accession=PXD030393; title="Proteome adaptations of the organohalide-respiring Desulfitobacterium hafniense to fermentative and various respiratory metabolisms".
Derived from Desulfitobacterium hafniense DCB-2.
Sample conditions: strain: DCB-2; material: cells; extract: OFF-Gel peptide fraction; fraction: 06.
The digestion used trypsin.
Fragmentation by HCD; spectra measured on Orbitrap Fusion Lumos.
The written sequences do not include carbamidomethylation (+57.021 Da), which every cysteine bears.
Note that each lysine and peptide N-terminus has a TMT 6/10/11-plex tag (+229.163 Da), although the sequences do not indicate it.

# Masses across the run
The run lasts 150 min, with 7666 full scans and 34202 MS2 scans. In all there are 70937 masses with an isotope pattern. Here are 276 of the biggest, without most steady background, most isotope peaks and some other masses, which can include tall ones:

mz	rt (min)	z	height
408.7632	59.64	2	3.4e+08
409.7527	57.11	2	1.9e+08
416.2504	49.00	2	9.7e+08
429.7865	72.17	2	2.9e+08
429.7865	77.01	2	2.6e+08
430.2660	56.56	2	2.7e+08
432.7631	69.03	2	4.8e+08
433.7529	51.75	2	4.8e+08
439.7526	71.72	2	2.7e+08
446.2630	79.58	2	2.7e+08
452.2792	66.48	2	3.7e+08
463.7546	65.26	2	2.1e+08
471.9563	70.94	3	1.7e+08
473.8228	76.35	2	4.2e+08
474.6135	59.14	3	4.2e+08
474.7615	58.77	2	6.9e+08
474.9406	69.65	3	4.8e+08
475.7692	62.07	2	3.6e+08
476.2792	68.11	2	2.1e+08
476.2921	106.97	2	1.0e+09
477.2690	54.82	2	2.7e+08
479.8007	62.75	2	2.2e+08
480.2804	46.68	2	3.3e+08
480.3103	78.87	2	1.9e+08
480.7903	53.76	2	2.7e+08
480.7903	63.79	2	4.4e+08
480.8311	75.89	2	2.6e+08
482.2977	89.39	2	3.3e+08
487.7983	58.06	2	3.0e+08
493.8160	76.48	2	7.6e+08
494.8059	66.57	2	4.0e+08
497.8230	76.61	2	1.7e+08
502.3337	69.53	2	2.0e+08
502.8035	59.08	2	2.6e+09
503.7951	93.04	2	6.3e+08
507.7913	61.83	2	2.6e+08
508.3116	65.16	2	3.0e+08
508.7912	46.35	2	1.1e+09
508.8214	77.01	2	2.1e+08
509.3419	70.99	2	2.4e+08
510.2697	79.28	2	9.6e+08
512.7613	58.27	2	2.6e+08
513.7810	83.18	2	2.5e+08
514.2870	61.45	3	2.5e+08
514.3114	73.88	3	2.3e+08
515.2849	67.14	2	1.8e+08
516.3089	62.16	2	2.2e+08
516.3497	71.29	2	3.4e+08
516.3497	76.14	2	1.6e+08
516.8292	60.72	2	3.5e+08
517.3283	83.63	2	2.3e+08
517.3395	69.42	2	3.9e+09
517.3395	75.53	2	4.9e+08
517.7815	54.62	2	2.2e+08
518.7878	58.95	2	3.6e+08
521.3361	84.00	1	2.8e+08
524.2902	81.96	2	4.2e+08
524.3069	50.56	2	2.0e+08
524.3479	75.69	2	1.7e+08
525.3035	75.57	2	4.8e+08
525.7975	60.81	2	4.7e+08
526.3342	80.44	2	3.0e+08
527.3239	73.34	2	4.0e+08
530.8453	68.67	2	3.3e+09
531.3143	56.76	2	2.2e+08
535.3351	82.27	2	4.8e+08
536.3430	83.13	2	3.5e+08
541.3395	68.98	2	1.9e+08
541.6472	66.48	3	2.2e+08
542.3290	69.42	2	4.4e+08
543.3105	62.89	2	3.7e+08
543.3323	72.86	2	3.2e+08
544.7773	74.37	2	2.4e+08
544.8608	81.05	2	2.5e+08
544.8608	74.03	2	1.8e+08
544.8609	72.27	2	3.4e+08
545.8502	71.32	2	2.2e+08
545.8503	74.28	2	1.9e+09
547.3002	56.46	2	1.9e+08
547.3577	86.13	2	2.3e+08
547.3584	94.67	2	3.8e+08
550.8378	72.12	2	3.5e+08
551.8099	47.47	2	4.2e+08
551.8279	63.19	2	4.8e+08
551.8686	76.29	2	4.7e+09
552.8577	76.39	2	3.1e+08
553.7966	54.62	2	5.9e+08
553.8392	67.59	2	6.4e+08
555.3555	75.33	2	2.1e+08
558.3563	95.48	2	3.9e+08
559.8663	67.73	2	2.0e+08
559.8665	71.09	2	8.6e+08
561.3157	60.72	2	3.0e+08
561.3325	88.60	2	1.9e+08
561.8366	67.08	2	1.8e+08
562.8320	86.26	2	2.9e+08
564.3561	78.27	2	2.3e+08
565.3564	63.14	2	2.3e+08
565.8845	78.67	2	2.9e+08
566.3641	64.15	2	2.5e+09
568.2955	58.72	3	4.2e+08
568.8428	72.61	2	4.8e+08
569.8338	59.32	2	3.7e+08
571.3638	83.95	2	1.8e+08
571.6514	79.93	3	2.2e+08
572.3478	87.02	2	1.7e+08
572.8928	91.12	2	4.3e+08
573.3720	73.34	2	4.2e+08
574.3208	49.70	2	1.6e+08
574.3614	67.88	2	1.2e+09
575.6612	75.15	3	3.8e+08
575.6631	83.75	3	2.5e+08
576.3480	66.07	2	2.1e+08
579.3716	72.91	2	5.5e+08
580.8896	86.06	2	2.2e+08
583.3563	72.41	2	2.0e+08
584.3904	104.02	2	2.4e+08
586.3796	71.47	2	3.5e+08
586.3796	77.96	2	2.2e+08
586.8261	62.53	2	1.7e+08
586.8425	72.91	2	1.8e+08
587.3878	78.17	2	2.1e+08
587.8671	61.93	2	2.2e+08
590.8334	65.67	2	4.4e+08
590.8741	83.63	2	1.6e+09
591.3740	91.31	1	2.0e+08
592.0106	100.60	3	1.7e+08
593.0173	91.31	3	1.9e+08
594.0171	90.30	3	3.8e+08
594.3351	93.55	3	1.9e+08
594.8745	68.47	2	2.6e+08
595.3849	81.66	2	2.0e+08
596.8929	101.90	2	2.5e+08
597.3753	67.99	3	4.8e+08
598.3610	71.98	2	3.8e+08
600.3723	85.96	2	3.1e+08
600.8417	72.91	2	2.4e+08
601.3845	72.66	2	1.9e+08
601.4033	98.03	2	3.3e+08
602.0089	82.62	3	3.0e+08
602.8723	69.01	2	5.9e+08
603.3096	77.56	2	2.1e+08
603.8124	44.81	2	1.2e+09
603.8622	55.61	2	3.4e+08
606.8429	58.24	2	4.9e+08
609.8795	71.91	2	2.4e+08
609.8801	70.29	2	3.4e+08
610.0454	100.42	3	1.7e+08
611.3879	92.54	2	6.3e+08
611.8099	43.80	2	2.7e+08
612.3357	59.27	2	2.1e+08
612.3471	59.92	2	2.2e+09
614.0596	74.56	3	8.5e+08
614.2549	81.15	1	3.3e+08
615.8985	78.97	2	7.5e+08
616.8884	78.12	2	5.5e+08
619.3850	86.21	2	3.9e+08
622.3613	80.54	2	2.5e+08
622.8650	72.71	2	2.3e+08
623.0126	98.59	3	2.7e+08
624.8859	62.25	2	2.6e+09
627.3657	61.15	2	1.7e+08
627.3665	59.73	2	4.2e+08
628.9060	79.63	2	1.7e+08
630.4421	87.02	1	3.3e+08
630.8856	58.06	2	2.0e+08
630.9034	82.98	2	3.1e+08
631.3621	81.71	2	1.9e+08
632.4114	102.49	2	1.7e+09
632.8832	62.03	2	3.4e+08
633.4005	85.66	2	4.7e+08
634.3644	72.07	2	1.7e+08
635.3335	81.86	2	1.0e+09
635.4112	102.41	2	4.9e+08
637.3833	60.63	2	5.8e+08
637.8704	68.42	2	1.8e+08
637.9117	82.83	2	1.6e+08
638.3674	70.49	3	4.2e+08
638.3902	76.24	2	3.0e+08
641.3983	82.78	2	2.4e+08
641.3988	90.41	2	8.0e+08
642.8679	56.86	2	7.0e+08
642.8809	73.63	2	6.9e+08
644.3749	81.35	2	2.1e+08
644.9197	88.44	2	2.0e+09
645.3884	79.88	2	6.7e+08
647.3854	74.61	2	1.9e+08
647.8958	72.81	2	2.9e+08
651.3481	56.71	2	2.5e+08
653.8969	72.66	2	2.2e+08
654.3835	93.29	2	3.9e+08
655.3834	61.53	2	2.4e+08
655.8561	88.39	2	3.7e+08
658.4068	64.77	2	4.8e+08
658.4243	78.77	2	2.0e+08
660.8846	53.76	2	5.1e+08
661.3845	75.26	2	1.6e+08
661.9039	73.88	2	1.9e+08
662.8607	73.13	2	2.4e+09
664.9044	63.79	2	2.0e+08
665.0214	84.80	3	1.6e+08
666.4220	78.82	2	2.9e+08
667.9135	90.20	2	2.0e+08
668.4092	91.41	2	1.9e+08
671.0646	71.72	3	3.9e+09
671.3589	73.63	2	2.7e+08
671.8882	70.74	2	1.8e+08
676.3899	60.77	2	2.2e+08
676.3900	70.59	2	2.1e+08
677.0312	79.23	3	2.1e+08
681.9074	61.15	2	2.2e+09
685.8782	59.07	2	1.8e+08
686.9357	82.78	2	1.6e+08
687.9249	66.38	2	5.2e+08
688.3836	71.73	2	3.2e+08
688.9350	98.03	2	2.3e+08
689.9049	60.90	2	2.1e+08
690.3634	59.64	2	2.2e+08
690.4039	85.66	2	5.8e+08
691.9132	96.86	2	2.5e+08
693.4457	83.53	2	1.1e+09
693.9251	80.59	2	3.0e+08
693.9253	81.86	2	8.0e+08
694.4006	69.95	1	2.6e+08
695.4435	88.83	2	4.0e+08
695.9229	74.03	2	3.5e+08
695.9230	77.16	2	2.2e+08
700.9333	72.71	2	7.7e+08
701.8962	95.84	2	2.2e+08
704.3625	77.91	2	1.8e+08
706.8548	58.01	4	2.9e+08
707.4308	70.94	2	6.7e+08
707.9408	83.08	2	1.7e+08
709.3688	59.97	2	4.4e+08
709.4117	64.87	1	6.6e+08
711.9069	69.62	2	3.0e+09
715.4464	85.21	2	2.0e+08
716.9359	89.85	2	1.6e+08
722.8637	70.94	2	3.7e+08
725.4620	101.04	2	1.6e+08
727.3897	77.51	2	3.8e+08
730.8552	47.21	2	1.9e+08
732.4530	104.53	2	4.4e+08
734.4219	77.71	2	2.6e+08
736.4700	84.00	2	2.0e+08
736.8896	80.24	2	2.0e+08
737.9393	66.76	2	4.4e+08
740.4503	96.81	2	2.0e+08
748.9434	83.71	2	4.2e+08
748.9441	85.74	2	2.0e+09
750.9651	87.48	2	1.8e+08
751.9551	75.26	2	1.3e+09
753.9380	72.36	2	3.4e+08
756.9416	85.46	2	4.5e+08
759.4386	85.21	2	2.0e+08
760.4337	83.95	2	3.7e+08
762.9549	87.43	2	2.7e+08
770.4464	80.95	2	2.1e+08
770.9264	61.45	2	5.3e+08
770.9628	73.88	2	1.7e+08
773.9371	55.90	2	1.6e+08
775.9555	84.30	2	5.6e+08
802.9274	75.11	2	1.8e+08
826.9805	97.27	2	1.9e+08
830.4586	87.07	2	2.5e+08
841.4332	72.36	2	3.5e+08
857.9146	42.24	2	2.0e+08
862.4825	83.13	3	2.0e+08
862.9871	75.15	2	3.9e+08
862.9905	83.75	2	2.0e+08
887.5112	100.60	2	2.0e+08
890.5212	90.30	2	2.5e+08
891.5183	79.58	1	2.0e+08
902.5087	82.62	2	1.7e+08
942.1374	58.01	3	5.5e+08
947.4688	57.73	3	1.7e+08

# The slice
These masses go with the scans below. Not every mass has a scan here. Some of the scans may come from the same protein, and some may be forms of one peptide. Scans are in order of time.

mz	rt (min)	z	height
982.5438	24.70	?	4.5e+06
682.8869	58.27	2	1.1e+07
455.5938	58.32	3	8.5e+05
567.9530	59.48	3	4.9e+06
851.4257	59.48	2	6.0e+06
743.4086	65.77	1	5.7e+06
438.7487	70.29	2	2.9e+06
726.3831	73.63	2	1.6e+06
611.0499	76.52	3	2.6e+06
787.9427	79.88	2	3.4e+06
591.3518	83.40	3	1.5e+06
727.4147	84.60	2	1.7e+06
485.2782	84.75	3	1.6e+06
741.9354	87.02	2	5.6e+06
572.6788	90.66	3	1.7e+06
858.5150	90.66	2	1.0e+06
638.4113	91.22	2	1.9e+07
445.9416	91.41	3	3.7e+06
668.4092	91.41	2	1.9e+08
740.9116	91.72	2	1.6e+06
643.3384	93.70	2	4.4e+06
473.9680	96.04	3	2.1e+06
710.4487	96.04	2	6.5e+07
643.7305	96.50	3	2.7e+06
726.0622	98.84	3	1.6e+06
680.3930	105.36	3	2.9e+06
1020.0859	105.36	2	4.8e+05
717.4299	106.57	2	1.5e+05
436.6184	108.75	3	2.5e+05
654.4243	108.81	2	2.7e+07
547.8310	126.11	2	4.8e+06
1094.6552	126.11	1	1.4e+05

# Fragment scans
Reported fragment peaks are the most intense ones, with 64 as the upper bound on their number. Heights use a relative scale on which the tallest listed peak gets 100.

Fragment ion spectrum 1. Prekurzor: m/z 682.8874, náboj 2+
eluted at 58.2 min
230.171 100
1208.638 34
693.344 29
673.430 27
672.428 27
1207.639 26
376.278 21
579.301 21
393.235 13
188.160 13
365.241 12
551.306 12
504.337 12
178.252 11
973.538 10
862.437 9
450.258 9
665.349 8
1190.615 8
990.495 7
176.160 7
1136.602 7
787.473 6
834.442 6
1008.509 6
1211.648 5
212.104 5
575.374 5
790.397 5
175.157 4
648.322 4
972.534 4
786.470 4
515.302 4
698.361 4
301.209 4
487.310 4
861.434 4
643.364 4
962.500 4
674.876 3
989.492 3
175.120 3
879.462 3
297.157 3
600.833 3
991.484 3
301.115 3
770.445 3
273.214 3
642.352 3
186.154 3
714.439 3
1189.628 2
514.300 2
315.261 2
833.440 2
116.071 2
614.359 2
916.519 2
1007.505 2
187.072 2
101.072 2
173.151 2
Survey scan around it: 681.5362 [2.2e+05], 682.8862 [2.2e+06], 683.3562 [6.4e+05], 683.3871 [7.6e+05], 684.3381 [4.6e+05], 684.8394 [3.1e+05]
First choice: YGENPAQK
Conf.: 99%
Source protein: Bifunctional purine biosynthesis protein PurH (purH, B8FP05)
Explained peaks:
ion	m/z
imm(Q)	101.072
intact tag	230.171
int. PAQ	297.157
int. GEN	301.115
a1	365.241
y1	376.278
b1	393.235
b2	450.258
y2-NH3	487.310
y2	504.337
a3	551.306
y3	575.374
b3	579.301
a4	665.349
y4	672.428
b4	693.344
y5	786.470
b5	790.397
a6	833.440
b6	861.434
y7	972.534
b7	989.492

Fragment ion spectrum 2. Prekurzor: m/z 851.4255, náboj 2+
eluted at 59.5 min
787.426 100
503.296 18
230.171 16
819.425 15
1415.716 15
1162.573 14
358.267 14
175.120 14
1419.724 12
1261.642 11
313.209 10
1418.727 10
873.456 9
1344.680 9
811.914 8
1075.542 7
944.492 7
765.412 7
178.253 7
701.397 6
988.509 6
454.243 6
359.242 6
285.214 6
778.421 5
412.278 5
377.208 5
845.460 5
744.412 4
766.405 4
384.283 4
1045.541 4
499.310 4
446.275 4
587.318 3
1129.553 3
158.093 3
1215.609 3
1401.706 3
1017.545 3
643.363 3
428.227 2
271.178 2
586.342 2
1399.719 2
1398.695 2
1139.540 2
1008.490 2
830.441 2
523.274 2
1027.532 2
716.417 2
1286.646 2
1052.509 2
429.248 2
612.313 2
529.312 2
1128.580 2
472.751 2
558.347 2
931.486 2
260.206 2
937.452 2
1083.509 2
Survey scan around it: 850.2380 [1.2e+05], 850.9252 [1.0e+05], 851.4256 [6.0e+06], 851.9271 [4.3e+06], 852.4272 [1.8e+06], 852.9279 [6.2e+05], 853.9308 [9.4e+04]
First choice: M(ox)VSSGTEATM(ox)SALR
Conf.: 90%
Source protein: Glutamate-1-semialdehyde 2,1-aminomutase (hemL, B8G2L6)
Explained peaks:
ion	m/z
y1-NH3	158.093
y1	175.120
intact tag	230.171
y2-NH3	271.178
y3	359.242
b1	377.208
b2-CH4SO	412.278
y4-NH3	429.248
y4	446.275
b3-CH4SO	499.310
y5-CH4SO	529.312
b4-CH4SO	586.342
b5-CH4SO	643.363
y7-CH4SO	701.397
b6-CH4SO	744.412
precursor-CH4SO(2+)	819.425
y8-CH4SO	830.441
b7-CH4SO	873.456
y9-CH4SO	931.486
b7	937.452
b8-CH4SO	944.492
y10-CH4SO	988.509
b8	1008.490
b9-CH4SO	1045.541
y10	1052.509
y11-CH4SO	1075.542
y11	1139.540
y12-CH4SO	1162.573
y13-CH4SO	1261.642

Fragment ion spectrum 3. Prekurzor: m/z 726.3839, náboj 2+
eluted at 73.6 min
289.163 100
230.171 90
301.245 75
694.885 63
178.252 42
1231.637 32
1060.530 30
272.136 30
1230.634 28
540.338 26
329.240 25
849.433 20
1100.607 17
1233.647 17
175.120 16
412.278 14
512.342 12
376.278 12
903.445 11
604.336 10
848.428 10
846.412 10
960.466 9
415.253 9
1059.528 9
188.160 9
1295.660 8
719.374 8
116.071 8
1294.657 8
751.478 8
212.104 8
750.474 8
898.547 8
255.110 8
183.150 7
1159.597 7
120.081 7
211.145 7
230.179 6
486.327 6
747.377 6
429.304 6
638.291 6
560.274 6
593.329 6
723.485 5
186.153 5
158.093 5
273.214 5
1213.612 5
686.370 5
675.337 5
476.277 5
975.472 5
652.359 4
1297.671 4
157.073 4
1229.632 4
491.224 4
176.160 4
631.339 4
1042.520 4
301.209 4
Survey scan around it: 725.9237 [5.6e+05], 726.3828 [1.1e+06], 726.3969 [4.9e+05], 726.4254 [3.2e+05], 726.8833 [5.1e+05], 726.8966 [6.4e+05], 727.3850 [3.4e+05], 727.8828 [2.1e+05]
First choice: VM(ox)QPIFSDNR
Conf.: 99%
Source protein: ABC transporter related (Dhaf_2528, B8FUE1)
Explained peaks:
ion	m/z
imm(F)	120.081
y1-NH3	158.093
y1	175.120
intact tag	230.171
y2-NH3	272.136
y2	289.163
a1	301.245
b1	329.240
b2-CH4SO	412.278
b2	476.277
y4	491.224
b3-CH4SO	540.338
int. PIFSD	560.274
b3	604.336
y5	638.291
b5-CH4SO	750.474
y7	848.428
y9-CH4SO	1059.528

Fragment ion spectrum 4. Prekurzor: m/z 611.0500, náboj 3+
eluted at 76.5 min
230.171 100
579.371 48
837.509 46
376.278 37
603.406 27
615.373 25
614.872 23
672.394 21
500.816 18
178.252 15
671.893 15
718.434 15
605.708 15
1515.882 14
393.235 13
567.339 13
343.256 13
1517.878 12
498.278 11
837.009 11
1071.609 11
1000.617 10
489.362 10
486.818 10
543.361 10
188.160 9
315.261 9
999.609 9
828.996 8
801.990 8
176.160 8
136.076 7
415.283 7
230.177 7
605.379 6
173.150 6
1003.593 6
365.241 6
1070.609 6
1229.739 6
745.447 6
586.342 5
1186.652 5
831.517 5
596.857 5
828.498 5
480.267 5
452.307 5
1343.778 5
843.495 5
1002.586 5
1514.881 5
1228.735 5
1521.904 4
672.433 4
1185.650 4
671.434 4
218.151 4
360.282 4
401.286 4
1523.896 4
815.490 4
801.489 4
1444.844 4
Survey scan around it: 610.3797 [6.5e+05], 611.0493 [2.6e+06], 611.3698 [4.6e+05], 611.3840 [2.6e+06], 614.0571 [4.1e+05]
First choice: LKEGNLDNIK
Conf.: 99%
Source protein: Ribonuclease J (rnj, B8FQY7)
Explained peaks:
ion	m/z
intact tag	230.171
a1	315.261
b1	343.256
y1	376.278
b3(2+)	415.283
y2	489.362
b5(2+)	500.816
y3	603.406
precursor-NH3(3+)	605.379
b7(2+)	614.872
b7(2+) iso1	615.373
b8(2+)	671.893
b8(2+) iso1	672.394
y4	718.434
y5	831.517
b5	1000.617
y7	1002.586
b7	1228.735
b7 iso1	1229.739

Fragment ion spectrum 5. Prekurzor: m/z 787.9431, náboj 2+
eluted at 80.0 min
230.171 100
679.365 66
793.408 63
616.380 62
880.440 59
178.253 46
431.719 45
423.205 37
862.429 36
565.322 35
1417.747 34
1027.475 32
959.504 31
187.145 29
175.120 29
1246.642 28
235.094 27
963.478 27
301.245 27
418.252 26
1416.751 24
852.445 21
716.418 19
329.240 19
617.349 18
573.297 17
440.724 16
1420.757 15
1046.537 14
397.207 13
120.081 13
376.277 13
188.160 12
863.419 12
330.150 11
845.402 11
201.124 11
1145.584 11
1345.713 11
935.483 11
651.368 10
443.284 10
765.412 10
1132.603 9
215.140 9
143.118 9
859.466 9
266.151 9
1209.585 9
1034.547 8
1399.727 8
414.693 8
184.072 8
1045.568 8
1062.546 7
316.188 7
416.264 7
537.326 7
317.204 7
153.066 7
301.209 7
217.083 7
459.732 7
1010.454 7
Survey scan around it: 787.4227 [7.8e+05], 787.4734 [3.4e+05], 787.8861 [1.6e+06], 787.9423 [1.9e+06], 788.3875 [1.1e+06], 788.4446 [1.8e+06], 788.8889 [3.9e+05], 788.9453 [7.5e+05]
First choice: VNSSVQDSLAGIR
Conf.: 99%
Source protein: ABC transporter related (Dhaf_2528, B8FUE1)
Explained peaks:
ion	m/z
y1	175.120
intact tag	230.171
a1	301.245
b1	329.240
y4	416.264
b2	443.284
y6	616.380
b4	617.349
b5	716.418
y8	859.466
b7	959.504
y10	1045.568
b8	1046.537
y11	1132.603
y12	1246.642

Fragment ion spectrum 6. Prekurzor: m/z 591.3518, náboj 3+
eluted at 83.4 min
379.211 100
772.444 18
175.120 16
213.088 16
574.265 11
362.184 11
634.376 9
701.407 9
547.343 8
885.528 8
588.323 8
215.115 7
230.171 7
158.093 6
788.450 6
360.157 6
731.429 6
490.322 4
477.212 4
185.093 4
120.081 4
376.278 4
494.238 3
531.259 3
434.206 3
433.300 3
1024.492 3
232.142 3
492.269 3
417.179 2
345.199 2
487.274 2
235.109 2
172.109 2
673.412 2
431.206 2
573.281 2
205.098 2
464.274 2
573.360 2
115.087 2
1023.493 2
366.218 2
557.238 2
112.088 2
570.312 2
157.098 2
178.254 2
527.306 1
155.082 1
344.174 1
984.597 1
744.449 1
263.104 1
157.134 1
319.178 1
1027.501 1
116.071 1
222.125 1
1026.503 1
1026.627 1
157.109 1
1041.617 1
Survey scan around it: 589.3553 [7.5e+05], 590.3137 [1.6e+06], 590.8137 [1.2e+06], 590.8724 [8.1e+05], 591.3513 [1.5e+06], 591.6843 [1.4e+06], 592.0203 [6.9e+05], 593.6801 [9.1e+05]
First choice: AGETIALVGPSGGGK
Conf.: 99%
Source protein: ABC transporter related (Dhaf_2528, B8FUE1)
Explained peaks:
ion	m/z
intact tag	230.171
y6(2+)	366.218
y1	376.278
y2	433.300
b3	487.274
y3	490.322
y4	547.343
b4-H2O	570.312
b4	588.323
y5	634.376
a5	673.412
b5	701.407
y6	731.429
a6	744.449
b6	772.444
y7	788.450
b7	885.528
b8	984.597
b9	1041.617

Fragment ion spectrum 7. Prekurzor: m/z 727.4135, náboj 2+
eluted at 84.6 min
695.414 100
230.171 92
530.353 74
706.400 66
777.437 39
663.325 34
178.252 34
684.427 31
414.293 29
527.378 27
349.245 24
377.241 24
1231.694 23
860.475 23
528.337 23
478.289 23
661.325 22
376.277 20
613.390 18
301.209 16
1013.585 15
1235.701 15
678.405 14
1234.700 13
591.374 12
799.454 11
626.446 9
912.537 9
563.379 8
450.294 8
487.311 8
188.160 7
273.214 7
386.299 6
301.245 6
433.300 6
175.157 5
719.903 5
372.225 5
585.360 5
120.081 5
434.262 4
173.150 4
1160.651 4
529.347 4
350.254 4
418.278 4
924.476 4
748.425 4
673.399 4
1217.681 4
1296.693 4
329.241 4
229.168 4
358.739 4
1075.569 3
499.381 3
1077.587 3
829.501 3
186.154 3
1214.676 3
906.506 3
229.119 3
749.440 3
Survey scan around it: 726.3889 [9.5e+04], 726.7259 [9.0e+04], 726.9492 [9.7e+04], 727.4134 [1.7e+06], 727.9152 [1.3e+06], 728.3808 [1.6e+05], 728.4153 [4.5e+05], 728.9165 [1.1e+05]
First choice: FTLDAM(ox)PGK
Conf.: 99%
Source protein: Flagellar biosynthesis protein FlhA (flhA, B8FTQ1)
Explained peaks:
ion	m/z
imm(F)	120.081
intact tag	230.171
a1	349.245
y1	376.277
b1	377.241
y2	433.300
a2	450.294
b2	478.289
y3	530.353
a3	563.379
b3	591.374
y4-CH4SO	613.390
a4	678.405
y5-CH4SO	684.427
precursor-CH4SO(2+)	695.414
b4	706.400
y5	748.425
a5	749.440
b5	777.437
y6-CH4SO	799.454
b6-CH4SO	860.475
y7-CH4SO	912.537
b6	924.476
y8-CH4SO	1013.585
y8	1077.587

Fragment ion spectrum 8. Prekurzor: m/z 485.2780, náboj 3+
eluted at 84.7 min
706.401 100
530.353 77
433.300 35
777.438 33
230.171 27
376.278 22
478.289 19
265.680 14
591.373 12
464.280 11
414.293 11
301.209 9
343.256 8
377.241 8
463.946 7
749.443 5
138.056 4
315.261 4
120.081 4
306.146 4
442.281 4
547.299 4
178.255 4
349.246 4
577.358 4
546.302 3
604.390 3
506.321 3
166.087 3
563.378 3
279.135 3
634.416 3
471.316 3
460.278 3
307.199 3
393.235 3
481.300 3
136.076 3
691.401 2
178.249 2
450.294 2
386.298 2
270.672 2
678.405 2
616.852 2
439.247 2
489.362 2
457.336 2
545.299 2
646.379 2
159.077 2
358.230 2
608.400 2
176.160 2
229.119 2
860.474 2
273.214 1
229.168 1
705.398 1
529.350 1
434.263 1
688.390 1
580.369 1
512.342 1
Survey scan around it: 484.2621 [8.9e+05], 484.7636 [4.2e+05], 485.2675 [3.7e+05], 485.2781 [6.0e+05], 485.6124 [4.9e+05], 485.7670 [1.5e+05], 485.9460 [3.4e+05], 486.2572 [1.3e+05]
Same neutral mass as scan 7, at another charge and at about the same time. Shared peaks include that scan's b1, b2, b3, b4, b5, y1, y2 and y3.
First choice: FTLDAM(ox)PGK
Conf.: 99%
Source protein: Flagellar biosynthesis protein FlhA (flhA, B8FTQ1)
Explained peaks:
ion	m/z
imm(F)	120.081
int. LD	229.119
intact tag	230.171
y3(2+)	265.680
a1	349.246
y1	376.278
b1	377.241
y2	433.300
a2	450.294
b2-H2O	460.278
precursor-CH4SO(3+)	463.946
precursor-CH4SO(3+) iso1	464.280
b2	478.289
y3-H2O	512.342
y3	530.353
a3	563.378
b3	591.373
a4	678.405
b4-H2O	688.390
b4	706.401
a5	749.443
b5	777.438
b6-CH4SO	860.474

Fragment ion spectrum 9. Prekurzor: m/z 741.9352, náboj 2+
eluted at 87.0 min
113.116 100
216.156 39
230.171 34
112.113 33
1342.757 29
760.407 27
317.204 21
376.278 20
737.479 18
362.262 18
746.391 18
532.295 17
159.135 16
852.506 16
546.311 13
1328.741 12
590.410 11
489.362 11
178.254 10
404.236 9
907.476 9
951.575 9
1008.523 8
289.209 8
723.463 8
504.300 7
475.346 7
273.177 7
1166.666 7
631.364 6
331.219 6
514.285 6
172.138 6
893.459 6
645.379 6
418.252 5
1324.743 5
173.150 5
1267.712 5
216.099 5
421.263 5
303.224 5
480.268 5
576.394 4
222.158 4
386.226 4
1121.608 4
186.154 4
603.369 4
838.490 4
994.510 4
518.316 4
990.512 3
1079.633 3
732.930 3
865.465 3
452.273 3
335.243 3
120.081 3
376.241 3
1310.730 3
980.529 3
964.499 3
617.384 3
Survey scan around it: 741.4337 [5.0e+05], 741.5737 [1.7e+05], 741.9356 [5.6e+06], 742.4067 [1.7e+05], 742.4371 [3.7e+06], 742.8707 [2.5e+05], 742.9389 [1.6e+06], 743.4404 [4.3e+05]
First choice: TSQVDFSLK
Conf.: 75%
Explained peaks:
ion	m/z
imm(F)	120.081
intact tag	230.171
a1	303.224
b1	331.219
y1	376.278
b2	418.252
y2	489.362
a3	518.316
b3	546.311
y3	576.394
a4	617.384
b4	645.379
y4	723.463
precursor-H2O(2+)	732.930
b5	760.407
y5	838.490
b6	907.476
b7	994.510

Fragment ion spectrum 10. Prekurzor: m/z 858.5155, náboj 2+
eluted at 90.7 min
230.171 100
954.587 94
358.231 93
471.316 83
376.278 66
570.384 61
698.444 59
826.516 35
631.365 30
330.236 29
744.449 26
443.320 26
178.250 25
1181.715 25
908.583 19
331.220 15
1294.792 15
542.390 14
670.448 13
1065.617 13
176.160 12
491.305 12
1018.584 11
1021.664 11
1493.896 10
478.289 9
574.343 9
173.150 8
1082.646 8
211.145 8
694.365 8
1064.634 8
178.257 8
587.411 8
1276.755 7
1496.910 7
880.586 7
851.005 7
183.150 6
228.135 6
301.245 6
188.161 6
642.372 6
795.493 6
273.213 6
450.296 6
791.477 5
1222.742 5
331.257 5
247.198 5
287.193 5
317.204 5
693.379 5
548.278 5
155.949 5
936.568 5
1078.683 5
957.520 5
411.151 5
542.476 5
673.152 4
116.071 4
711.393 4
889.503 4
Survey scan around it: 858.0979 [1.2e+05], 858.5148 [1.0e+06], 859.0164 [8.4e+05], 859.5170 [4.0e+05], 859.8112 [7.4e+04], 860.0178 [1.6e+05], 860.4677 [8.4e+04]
First choice: QIVQPLLGM(ox)DK
Conf.: 99%
Source protein: Flagellar biosynthesis protein FlhA (flhA, B8FTQ1)
Explained peaks:
ion	m/z
int. PL-CO	183.150
int. PL	211.145
int. VQ	228.135
intact tag	230.171
a1	330.236
b1	358.231
y1	376.278
a2	443.320
b2	471.316
y2	491.305
a3	542.390
b3	570.384
y3-CH4SO	574.343
y4-CH4SO	631.365
a4	670.448
b4	698.444
y5-CH4SO	744.449
b5	795.493
precursor-CH4SO(2+)	826.516
a6	880.586
b6	908.583
y7-CH4SO	954.587
y7	1018.584
b7	1021.664
b8	1078.683
y8-CH4SO	1082.646
y9-CH4SO	1181.715
b10-CH4SO	1276.755
y10-CH4SO	1294.792

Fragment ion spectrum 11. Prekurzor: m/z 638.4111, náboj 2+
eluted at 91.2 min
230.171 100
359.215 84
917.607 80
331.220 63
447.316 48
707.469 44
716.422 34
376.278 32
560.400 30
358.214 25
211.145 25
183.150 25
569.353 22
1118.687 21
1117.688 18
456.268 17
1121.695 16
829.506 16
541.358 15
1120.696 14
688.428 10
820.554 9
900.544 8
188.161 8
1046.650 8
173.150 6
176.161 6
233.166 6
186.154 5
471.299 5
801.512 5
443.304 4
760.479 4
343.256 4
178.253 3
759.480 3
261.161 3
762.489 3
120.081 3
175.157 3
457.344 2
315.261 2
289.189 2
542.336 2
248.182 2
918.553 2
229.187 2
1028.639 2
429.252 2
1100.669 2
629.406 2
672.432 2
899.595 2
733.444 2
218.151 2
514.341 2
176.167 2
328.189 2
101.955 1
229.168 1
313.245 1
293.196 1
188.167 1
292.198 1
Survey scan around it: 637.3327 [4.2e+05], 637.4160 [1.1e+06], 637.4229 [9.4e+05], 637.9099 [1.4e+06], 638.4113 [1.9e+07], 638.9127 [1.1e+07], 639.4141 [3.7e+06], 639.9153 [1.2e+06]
First choice: EPIFIAK
Conf.: 99%
Source protein: Glutamate-1-semialdehyde 2,1-aminomutase (hemL, B8G2L6)
Explained peaks:
ion	m/z
imm(F)	120.081
int. PI-CO	183.150
int. PI	211.145
intact tag	230.171
int. IF-CO	233.166
int. IF	261.161
a1	331.220
int. PIF	358.214
b1	359.215
y1	376.278
y2	447.316
b2	456.268
int. PIFI	471.299
a3	541.358
int. PIFIA	542.336
y3	560.400
b3	569.353
precursor-H2O(2+)	629.406
a4	688.428
y4	707.469
b4	716.422
a5	801.512
y5	820.554
b5	829.506
b6	900.544
y6	917.607

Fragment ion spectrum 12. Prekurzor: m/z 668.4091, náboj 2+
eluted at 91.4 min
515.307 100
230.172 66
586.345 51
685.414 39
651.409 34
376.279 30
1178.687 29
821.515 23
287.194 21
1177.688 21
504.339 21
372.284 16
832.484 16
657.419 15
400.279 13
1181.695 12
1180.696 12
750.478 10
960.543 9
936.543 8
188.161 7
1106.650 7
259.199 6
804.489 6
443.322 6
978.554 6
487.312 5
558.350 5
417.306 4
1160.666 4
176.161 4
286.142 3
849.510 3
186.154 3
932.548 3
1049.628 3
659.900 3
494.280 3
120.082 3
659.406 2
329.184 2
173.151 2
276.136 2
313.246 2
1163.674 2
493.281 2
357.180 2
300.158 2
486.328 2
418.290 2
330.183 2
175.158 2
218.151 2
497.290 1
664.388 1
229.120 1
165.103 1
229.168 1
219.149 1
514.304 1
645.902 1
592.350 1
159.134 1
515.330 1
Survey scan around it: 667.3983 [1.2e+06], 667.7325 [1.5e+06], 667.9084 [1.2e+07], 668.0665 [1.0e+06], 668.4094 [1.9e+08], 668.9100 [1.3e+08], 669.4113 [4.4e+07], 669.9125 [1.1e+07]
First choice: GLDAVFQK
Conf.: 99%
Source protein: Protein-export membrane protein SecG (Dhaf_4714, B8FXV8)
Explained peaks:
ion	m/z
imm(F)	120.082
int. LD	229.120
intact tag	230.172
a1	259.199
int. FQ	276.136
int. DAV	286.142
b1	287.194
int. LDA	300.158
a2	372.284
y1	376.279
b2	400.279
y2-H2O	486.328
a3	487.312
y2	504.339
b3	515.307
a4	558.350
b4	586.345
y3	651.409
a5	657.419
precursor-H2O(2+)	659.406
precursor-NH3(2+)	659.900
b5	685.414
y4	750.478
y5-NH3	804.489
y5	821.515
b6	832.484
a7	932.548
y6	936.543
b7	960.543
y7	1049.628

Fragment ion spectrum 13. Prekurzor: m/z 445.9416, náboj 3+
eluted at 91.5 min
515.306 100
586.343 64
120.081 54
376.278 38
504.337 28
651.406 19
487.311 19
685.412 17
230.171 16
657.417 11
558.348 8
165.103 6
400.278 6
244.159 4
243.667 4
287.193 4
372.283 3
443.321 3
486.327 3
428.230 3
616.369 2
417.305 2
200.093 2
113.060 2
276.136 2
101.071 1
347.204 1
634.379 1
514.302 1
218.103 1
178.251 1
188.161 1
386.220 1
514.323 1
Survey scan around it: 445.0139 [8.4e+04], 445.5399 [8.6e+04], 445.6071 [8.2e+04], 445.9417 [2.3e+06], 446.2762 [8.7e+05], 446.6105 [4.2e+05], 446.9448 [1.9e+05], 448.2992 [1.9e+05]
Same neutral mass as scan 12, at another charge and at about the same time. Recurring here: that scan's b1, b2, b3, b4, b5, y1, y2 and y3.
First choice: GLDAVFQK
Conf.: 99%
Source protein: Protein-export membrane protein SecG (Dhaf_4714, B8FXV8)
Explained peaks:
ion	m/z
imm(Q)	101.071
imm(F)	120.081
intact tag	230.171
y2-NH3(2+)	244.159
int. FQ	276.136
b1	287.193
a2	372.283
y1	376.278
b2	400.278
y2-H2O	486.327
a3	487.311
y2	504.337
b3	515.306
a4	558.348
b4	586.343
y3-NH3	634.379
y3	651.406
a5	657.417
b5	685.412

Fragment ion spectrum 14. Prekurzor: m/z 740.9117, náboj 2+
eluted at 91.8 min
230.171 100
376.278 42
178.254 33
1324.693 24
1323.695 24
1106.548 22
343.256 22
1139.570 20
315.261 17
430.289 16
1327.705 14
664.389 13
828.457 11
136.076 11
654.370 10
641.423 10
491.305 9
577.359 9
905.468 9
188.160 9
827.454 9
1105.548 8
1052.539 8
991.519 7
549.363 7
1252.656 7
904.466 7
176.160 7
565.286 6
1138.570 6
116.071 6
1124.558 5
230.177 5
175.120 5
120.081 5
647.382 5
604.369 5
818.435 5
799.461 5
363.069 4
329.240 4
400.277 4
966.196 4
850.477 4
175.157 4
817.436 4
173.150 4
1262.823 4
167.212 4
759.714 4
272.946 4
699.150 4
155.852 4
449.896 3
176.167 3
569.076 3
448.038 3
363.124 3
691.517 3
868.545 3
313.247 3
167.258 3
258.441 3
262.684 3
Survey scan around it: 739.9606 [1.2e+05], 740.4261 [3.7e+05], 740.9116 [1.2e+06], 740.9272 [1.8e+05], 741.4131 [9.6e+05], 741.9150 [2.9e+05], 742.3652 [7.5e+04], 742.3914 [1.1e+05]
First choice: LSFSYYDK
Conf.: 99%
Source protein: ABC transporter related (Dhaf_2528, B8FUE1)
Explained peaks:
ion	m/z
imm(F)	120.081
imm(Y)	136.076
intact tag	230.171
a1	315.261
b1	343.256
y1	376.278
b2	430.289
y2	491.305
a3	549.363
b3	577.359
y3	654.370
b4	664.389
a5	799.461
y4	817.436
b5	827.454
y5	904.466
b7	1105.548
y7	1138.570

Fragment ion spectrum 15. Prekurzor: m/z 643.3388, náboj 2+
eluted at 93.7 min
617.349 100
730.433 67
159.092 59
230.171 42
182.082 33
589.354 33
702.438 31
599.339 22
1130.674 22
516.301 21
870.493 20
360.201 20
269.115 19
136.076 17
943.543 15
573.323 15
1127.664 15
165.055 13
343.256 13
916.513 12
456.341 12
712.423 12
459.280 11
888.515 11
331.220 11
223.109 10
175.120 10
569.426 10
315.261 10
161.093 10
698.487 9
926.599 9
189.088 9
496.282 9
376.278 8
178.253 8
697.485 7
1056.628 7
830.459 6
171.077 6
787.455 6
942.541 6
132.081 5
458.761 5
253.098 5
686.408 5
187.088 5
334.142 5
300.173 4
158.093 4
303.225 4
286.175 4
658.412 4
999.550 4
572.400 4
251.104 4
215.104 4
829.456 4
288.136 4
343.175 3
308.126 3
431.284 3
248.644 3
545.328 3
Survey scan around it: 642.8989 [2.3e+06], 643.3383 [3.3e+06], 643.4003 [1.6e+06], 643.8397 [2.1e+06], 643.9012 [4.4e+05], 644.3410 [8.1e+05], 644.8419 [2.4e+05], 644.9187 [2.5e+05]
First choice: TQGTIWTSY
Conf.: 99%
Source protein: CRISPR-associated protein, CT1132 family (Dhaf_3938, B8FSG4)
Explained peaks:
ion	m/z
imm(Y)	136.076
imm(W)	159.092
int. TS-CO	161.093
int. TS-H2O	171.077
y1	182.082
int. TS	189.088
intact tag	230.171
y2-H2O	251.104
y2	269.115
int. WT	288.136
int. IW	300.173
a1	303.225
b1	331.220
a2	431.284
b2	459.280
b3	516.301
a4	589.354
b4-H2O	599.339
b4	617.349
a5	702.438
b5-H2O	712.423
b5	730.433
a6	888.515
b6	916.513
b7-H2O	999.550

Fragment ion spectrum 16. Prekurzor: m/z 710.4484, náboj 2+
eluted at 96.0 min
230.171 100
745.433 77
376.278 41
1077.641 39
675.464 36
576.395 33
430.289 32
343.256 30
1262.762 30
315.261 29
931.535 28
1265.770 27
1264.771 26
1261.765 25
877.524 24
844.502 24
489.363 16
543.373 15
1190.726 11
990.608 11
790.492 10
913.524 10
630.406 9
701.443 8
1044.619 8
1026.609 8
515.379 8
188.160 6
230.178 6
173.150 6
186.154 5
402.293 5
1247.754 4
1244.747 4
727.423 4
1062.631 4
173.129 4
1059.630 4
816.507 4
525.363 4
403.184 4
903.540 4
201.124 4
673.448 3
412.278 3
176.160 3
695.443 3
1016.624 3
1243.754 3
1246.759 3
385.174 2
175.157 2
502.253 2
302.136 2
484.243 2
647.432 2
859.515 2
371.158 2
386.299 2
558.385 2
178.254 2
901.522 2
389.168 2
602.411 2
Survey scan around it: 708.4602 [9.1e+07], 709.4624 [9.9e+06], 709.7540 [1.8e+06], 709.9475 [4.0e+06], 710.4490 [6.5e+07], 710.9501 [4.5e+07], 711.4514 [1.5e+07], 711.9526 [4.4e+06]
First choice: ISLSDVSIK
Conf.: 99%
Source protein: CRISPR-associated protein, CT1132 family (Dhaf_3938, B8FSG4)
Explained peaks:
ion	m/z
int. SL-CO	173.129
int. SL	201.124
intact tag	230.171
int. SDV	302.136
a1	315.261
b1	343.256
y1	376.278
int. SDVS	389.168
a2	402.293
int. SLSD	403.184
b2-H2O	412.278
b2	430.289
y2	489.363
a3	515.379
b3-H2O	525.363
b3	543.373
y3-H2O	558.385
y3	576.395
a4	602.411
b4	630.406
y4	675.464
precursor-H2O(2+)	701.443
b5-H2O	727.423
b5	745.433
y5	790.492
a6	816.507
b6	844.502
y6-H2O	859.515
y6	877.524
a7	903.540
b7-H2O	913.524
b7	931.535
y7	990.608
a8	1016.624
b8-H2O	1026.609
b8	1044.619
y8-H2O	1059.630
y8	1077.641

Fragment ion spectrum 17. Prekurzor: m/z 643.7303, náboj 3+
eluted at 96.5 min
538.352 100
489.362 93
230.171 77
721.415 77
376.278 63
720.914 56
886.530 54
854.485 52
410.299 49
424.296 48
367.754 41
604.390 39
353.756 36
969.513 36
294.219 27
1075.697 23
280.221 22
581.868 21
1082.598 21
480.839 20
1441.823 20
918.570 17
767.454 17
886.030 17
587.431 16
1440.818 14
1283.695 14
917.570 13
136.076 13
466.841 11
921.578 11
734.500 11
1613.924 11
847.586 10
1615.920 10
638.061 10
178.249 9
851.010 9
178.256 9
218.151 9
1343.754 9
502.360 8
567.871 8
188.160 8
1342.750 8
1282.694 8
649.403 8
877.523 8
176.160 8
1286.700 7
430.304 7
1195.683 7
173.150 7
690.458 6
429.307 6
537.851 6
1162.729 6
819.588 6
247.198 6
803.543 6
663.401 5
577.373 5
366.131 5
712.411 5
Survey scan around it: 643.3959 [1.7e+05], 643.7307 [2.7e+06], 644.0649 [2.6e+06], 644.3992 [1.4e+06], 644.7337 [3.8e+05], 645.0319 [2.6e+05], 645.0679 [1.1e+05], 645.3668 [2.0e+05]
First choice: KFLLDSYDIK
Conf.: 99%
Source protein: Ni/Fe-hydrogenase, b-type cytochrome subunit (Dhaf_2741, B8FWF5)
Explained peaks:
ion	m/z
imm(Y)	136.076
intact tag	230.171
b1(2+)	294.219
int. DSY	366.131
b2(2+)	367.754
y1	376.278
b3(2+)	424.296
b4(2+)	480.839
y2	489.362
b5(2+)	538.352
b6(2+)	581.868
b1	587.431
y3	604.390
precursor-NH3(3+)	638.061
b7(2+)	663.401
b8(2+)	720.914
b8(2+) iso1	721.415
b2	734.500
y4	767.454
a3	819.588
b3	847.586
y5	854.485
y6	969.513
b5	1075.697
y7	1082.598
b6	1162.729
y8	1195.683
y9	1342.750
y9 iso1	1343.754
b8	1440.818
b8 iso1	1441.823

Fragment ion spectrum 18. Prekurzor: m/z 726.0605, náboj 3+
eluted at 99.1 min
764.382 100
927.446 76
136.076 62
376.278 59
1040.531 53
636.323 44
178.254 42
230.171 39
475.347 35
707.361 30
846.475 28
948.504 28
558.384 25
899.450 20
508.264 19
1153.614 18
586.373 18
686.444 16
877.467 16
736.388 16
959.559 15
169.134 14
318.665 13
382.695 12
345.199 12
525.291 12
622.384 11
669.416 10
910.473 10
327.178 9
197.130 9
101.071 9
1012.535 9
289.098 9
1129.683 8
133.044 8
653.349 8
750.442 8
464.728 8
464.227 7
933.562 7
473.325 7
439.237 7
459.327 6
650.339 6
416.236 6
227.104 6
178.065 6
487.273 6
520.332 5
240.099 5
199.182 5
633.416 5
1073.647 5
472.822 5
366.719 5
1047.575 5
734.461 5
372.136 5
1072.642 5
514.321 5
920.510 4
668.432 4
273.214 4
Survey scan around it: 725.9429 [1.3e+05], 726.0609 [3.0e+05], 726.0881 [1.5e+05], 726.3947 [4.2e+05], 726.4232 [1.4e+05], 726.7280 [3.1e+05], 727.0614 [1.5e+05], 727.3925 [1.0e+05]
First choice: DYQQYLIICQM(ox)VK
Conf.: 99%
Source protein: Pantothenate synthetase (panC, B8FZE0)
Explained peaks:
ion	m/z
imm(Q)	101.071
imm(C(cam))	133.044
imm(Y)	136.076
intact tag	230.171
int. CQ	289.098
b1	345.199
y1	376.278
y2	475.347
b2	508.264
y3-CH4SO	558.384
y3	622.384
b3	636.323
y4-CH4SO	686.444
a4	736.388
y4	750.442
b4	764.382
y5-CH4SO	846.475
a5	899.450
y5	910.473
b5	927.446
y6-CH4SO	959.559
a6	1012.535
b6	1040.531
y7-CH4SO	1072.642
y7-CH4SO iso1	1073.647
b7	1153.614

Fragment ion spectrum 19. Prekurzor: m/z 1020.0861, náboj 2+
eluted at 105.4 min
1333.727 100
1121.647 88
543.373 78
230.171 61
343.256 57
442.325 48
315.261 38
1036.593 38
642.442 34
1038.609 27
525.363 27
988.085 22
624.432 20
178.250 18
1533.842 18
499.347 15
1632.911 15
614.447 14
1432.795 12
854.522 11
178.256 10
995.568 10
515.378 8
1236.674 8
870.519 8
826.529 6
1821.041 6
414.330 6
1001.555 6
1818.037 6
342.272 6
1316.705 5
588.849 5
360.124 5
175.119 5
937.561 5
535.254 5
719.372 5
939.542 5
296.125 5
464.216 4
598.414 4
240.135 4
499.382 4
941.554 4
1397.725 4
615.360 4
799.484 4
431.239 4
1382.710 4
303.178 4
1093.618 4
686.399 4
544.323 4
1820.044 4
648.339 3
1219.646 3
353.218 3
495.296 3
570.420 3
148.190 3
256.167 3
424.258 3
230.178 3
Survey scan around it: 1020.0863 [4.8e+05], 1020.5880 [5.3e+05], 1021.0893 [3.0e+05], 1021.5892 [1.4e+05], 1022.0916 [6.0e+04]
First choice: IVTVPDM(ox)PAALAALQAGR
Conf.: 99%
Source protein: Ectoine/hydroxyectoine ABC transporter solute-binding protein (Dhaf_0746, B8FW24)
Explained peaks:
ion	m/z
y1	175.119
intact tag	230.171
int. PAA	240.135
int. AAL	256.167
y3	303.178
a1	315.261
b1	343.256
int. PAAL	353.218
int. PDM(ox)	360.124
a2	414.330
int. PAALA	424.258
y4	431.239
b2	442.325
int. PAALAA	495.296
a3	515.378
b3-H2O	525.363
b3	543.373
y5	544.323
a4	614.447
y6	615.360
b4-H2O	624.432
b4	642.442
y7	686.399
y8	799.484
a6	826.529
b6	854.522
y9	870.519
b7-CH4SO	937.561
y10	941.554
precursor-CH4SO(2+)	988.085
b7	1001.555
y11	1038.609
y12-CH4SO	1121.647
y13-CH4SO	1236.674
y14-CH4SO	1333.727
y14	1397.725
y15-CH4SO	1432.795
y16-CH4SO	1533.842
y17-CH4SO	1632.911

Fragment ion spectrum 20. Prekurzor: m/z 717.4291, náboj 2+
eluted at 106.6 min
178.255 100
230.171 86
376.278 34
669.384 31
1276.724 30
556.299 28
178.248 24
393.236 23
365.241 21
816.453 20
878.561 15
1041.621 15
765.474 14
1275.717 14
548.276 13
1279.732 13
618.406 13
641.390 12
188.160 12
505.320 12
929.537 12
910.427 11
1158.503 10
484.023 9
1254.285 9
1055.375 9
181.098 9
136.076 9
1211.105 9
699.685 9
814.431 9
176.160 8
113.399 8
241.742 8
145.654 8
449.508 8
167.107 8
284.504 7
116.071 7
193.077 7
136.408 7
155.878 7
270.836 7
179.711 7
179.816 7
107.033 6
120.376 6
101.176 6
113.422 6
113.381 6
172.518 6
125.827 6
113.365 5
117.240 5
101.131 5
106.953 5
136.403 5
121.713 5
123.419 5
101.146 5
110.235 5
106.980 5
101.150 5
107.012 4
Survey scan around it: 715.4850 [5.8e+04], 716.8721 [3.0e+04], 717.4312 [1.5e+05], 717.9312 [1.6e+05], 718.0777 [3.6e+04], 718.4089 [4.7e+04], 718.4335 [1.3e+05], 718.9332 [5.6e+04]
First choice: YYLFLQ(deam)K
Conf.: 99%
Source protein: Ni/Fe-hydrogenase, b-type cytochrome subunit (Dhaf_2741, B8FWF5)
Explained peaks:
ion	m/z
imm(Y)	136.076
intact tag	230.171
a1	365.241
y1	376.278
b1	393.236
y2	505.320
b2	556.299
y3	618.406
a3	641.390
b3	669.384
y4	765.474
b4	816.453
y5	878.561
b5	929.537
y6	1041.621

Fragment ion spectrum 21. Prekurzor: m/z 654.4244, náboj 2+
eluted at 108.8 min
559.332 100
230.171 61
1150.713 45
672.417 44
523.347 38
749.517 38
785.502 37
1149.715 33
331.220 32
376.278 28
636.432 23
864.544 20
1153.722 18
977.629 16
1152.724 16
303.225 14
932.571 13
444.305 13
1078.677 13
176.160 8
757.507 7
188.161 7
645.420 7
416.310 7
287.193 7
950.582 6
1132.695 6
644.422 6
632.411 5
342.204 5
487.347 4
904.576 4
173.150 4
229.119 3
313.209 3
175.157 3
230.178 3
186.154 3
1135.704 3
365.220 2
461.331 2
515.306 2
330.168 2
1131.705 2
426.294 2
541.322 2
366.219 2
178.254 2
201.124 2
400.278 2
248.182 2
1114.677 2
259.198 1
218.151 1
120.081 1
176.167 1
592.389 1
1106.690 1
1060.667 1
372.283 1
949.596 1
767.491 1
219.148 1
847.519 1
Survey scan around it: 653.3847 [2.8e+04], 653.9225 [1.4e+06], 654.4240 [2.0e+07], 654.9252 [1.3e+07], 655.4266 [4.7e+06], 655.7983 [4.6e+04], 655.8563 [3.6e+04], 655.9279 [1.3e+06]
First choice: TIDLLFK
Conf.: 99%
Source protein: Ribonuclease J (rnj, B8FQY7)
Explained peaks:
ion	m/z
imm(F)	120.081
int. ID-CO	201.124
int. ID	229.119
intact tag	230.171
a1	303.225
b1	331.220
int. IDL	342.204
y1	376.278
a2	416.310
b2-H2O	426.294
b2	444.305
y2	523.347
b3-H2O	541.322
b3	559.332
y3	636.432
a4	644.422
precursor-H2O(2+)	645.420
b4	672.417
y4	749.517
a5	757.507
b5-H2O	767.491
b5	785.502
y5-NH3	847.519
y5	864.544
a6	904.576
b6	932.571
y6	977.629

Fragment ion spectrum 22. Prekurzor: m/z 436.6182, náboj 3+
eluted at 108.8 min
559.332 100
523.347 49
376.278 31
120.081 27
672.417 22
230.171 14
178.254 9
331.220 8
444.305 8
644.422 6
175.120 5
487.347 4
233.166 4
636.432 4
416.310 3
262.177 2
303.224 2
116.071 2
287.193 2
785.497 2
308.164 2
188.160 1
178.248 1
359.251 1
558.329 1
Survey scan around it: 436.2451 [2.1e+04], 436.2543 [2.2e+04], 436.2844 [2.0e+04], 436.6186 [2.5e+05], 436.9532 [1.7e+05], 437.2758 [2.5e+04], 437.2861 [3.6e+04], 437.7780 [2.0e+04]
Same neutral mass as scan 21, at another charge and at about the same time. The peaks in common include that scan's b1, b2, b3, b4, b5, y1, y2 and y3.
First choice: TIDLLFK
Conf.: 99%
Source protein: Ribonuclease J (rnj, B8FQY7)
Explained peaks:
ion	m/z
imm(F)	120.081
intact tag	230.171
y2(2+)	262.177
a1	303.224
b1	331.220
y1-NH3	359.251
y1	376.278
a2	416.310
b2	444.305
y2	523.347
b3	559.332
y3	636.432
a4	644.422
b4	672.417
b5	785.497

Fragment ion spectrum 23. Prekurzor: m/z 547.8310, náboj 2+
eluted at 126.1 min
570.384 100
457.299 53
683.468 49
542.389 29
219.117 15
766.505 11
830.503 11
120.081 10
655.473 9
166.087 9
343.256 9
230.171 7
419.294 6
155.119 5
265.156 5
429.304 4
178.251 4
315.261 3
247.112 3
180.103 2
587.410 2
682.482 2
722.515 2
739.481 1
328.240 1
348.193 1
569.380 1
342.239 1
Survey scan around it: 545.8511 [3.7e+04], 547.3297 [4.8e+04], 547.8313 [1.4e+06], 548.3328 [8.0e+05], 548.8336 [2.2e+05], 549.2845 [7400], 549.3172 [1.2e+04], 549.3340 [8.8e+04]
First choice: LNLIM(ox)VF
Conf.: 99%
Source protein: Bifunctional purine biosynthesis protein PurH (purH, B8FP05)
Explained peaks:
ion	m/z
imm(F)	120.081
y1	166.087
int. M(ox)V-CO	219.117
intact tag	230.171
int. M(ox)V	247.112
y2	265.156
a1	315.261
b1	343.256
y3-CH4SO	348.193
a2	429.304
b2	457.299
a3	542.389
b3	570.384
a4	655.473
b4	683.468
b5-CH4SO	766.505
b5	830.503

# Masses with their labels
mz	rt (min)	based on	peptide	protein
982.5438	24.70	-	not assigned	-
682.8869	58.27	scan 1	YGENPAQK	purH
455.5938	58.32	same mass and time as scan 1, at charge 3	YGENPAQK	purH
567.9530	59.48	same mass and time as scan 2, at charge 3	M(ox)VSSGTEATM(ox)SALR	hemL
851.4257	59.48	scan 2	M(ox)VSSGTEATM(ox)SALR	hemL
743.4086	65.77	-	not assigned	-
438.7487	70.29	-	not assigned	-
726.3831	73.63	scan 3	VM(ox)QPIFSDNR	ABC transporter related (B8FUE1)
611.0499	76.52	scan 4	LKEGNLDNIK	rnj
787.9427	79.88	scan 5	VNSSVQDSLAGIR	ABC transporter related (B8FUE1)
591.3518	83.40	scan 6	AGETIALVGPSGGGK	ABC transporter related (B8FUE1)
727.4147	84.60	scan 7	FTLDAM(ox)PGK	flhA
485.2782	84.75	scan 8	FTLDAM(ox)PGK	flhA
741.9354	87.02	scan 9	TSQVDFSLK (uncertain)	-
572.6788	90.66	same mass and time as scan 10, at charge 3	QIVQPLLGM(ox)DK	flhA
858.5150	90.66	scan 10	QIVQPLLGM(ox)DK	flhA
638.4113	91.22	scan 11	EPIFIAK	hemL
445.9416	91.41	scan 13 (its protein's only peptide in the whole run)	GLDAVFQK	Protein-export membrane protein SecG (B8FXV8) (rests on one peptide)
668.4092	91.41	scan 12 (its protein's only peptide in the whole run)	GLDAVFQK	Protein-export membrane protein SecG (B8FXV8) (rests on one peptide)
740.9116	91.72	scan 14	LSFSYYDK	ABC transporter related (B8FUE1)
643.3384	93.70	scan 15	TQGTIWTSY	CRISPR-associated protein, CT1132 family (B8FSG4)
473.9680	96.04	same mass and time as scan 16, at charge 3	ISLSDVSIK	CRISPR-associated protein, CT1132 family (B8FSG4)
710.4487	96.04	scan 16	ISLSDVSIK	CRISPR-associated protein, CT1132 family (B8FSG4)
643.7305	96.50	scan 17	KFLLDSYDIK	Ni/Fe-hydrogenase, b-type cytochrome subunit (B8FWF5)
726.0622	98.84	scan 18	DYQQYLIICQM(ox)VK	panC
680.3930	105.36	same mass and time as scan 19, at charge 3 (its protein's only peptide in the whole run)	IVTVPDM(ox)PAALAALQAGR	Ectoine/hydroxyectoine ABC transporter solute-binding protein (B8FW24) (rests on one peptide)
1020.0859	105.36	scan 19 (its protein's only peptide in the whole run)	IVTVPDM(ox)PAALAALQAGR	Ectoine/hydroxyectoine ABC transporter solute-binding protein (B8FW24) (rests on one peptide)
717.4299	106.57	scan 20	YYLFLQ(deam)K	Ni/Fe-hydrogenase, b-type cytochrome subunit (B8FWF5)
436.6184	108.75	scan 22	TIDLLFK	rnj
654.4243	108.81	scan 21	TIDLLFK	rnj
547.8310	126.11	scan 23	LNLIM(ox)VF	purH
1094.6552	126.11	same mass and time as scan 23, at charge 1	LNLIM(ox)VF	purH

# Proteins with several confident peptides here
- Scans 1 and 23: 2 peptides of Bifunctional purine biosynthesis protein PurH (purH, B8FP05). These scans cover residues 221-228 and 504-510 of its 518 residues.
- Scans 2 and 11: 2 peptides of Glutamate-1-semialdehyde 2,1-aminomutase (hemL, B8G2L6). These scans cover residues 36-42 and 115-128 of its 430 residues.
- Scans 3, 5, 6 and 14: 4 peptides of ABC transporter related (Dhaf_2528, B8FUE1). These scans cover residues 105-112, 182-191, 197-209 and 364-378 of its 580 residues.
- Scans 4, 21 and 22: 2 peptides of Ribonuclease J (rnj, B8FQY7). These scans cover residues 106-115 and 342-348 of its 554 residues.
- Scans 7, 8 and 10: 2 peptides of Flagellar biosynthesis protein FlhA (flhA, B8FTQ1). These scans cover residues 143-151 and 573-583 of its 688 residues.
- Scans 15 and 16: 2 peptides of CRISPR-associated protein, CT1132 family (Dhaf_3938, B8FSG4). These scans cover residues 38-46 and 169-177 of its 316 residues.
- Scans 17 and 20: 2 peptides of Ni/Fe-hydrogenase, b-type cytochrome subunit (Dhaf_2741, B8FWF5). These scans cover residues 76-85 and 93-99 of its 207 residues.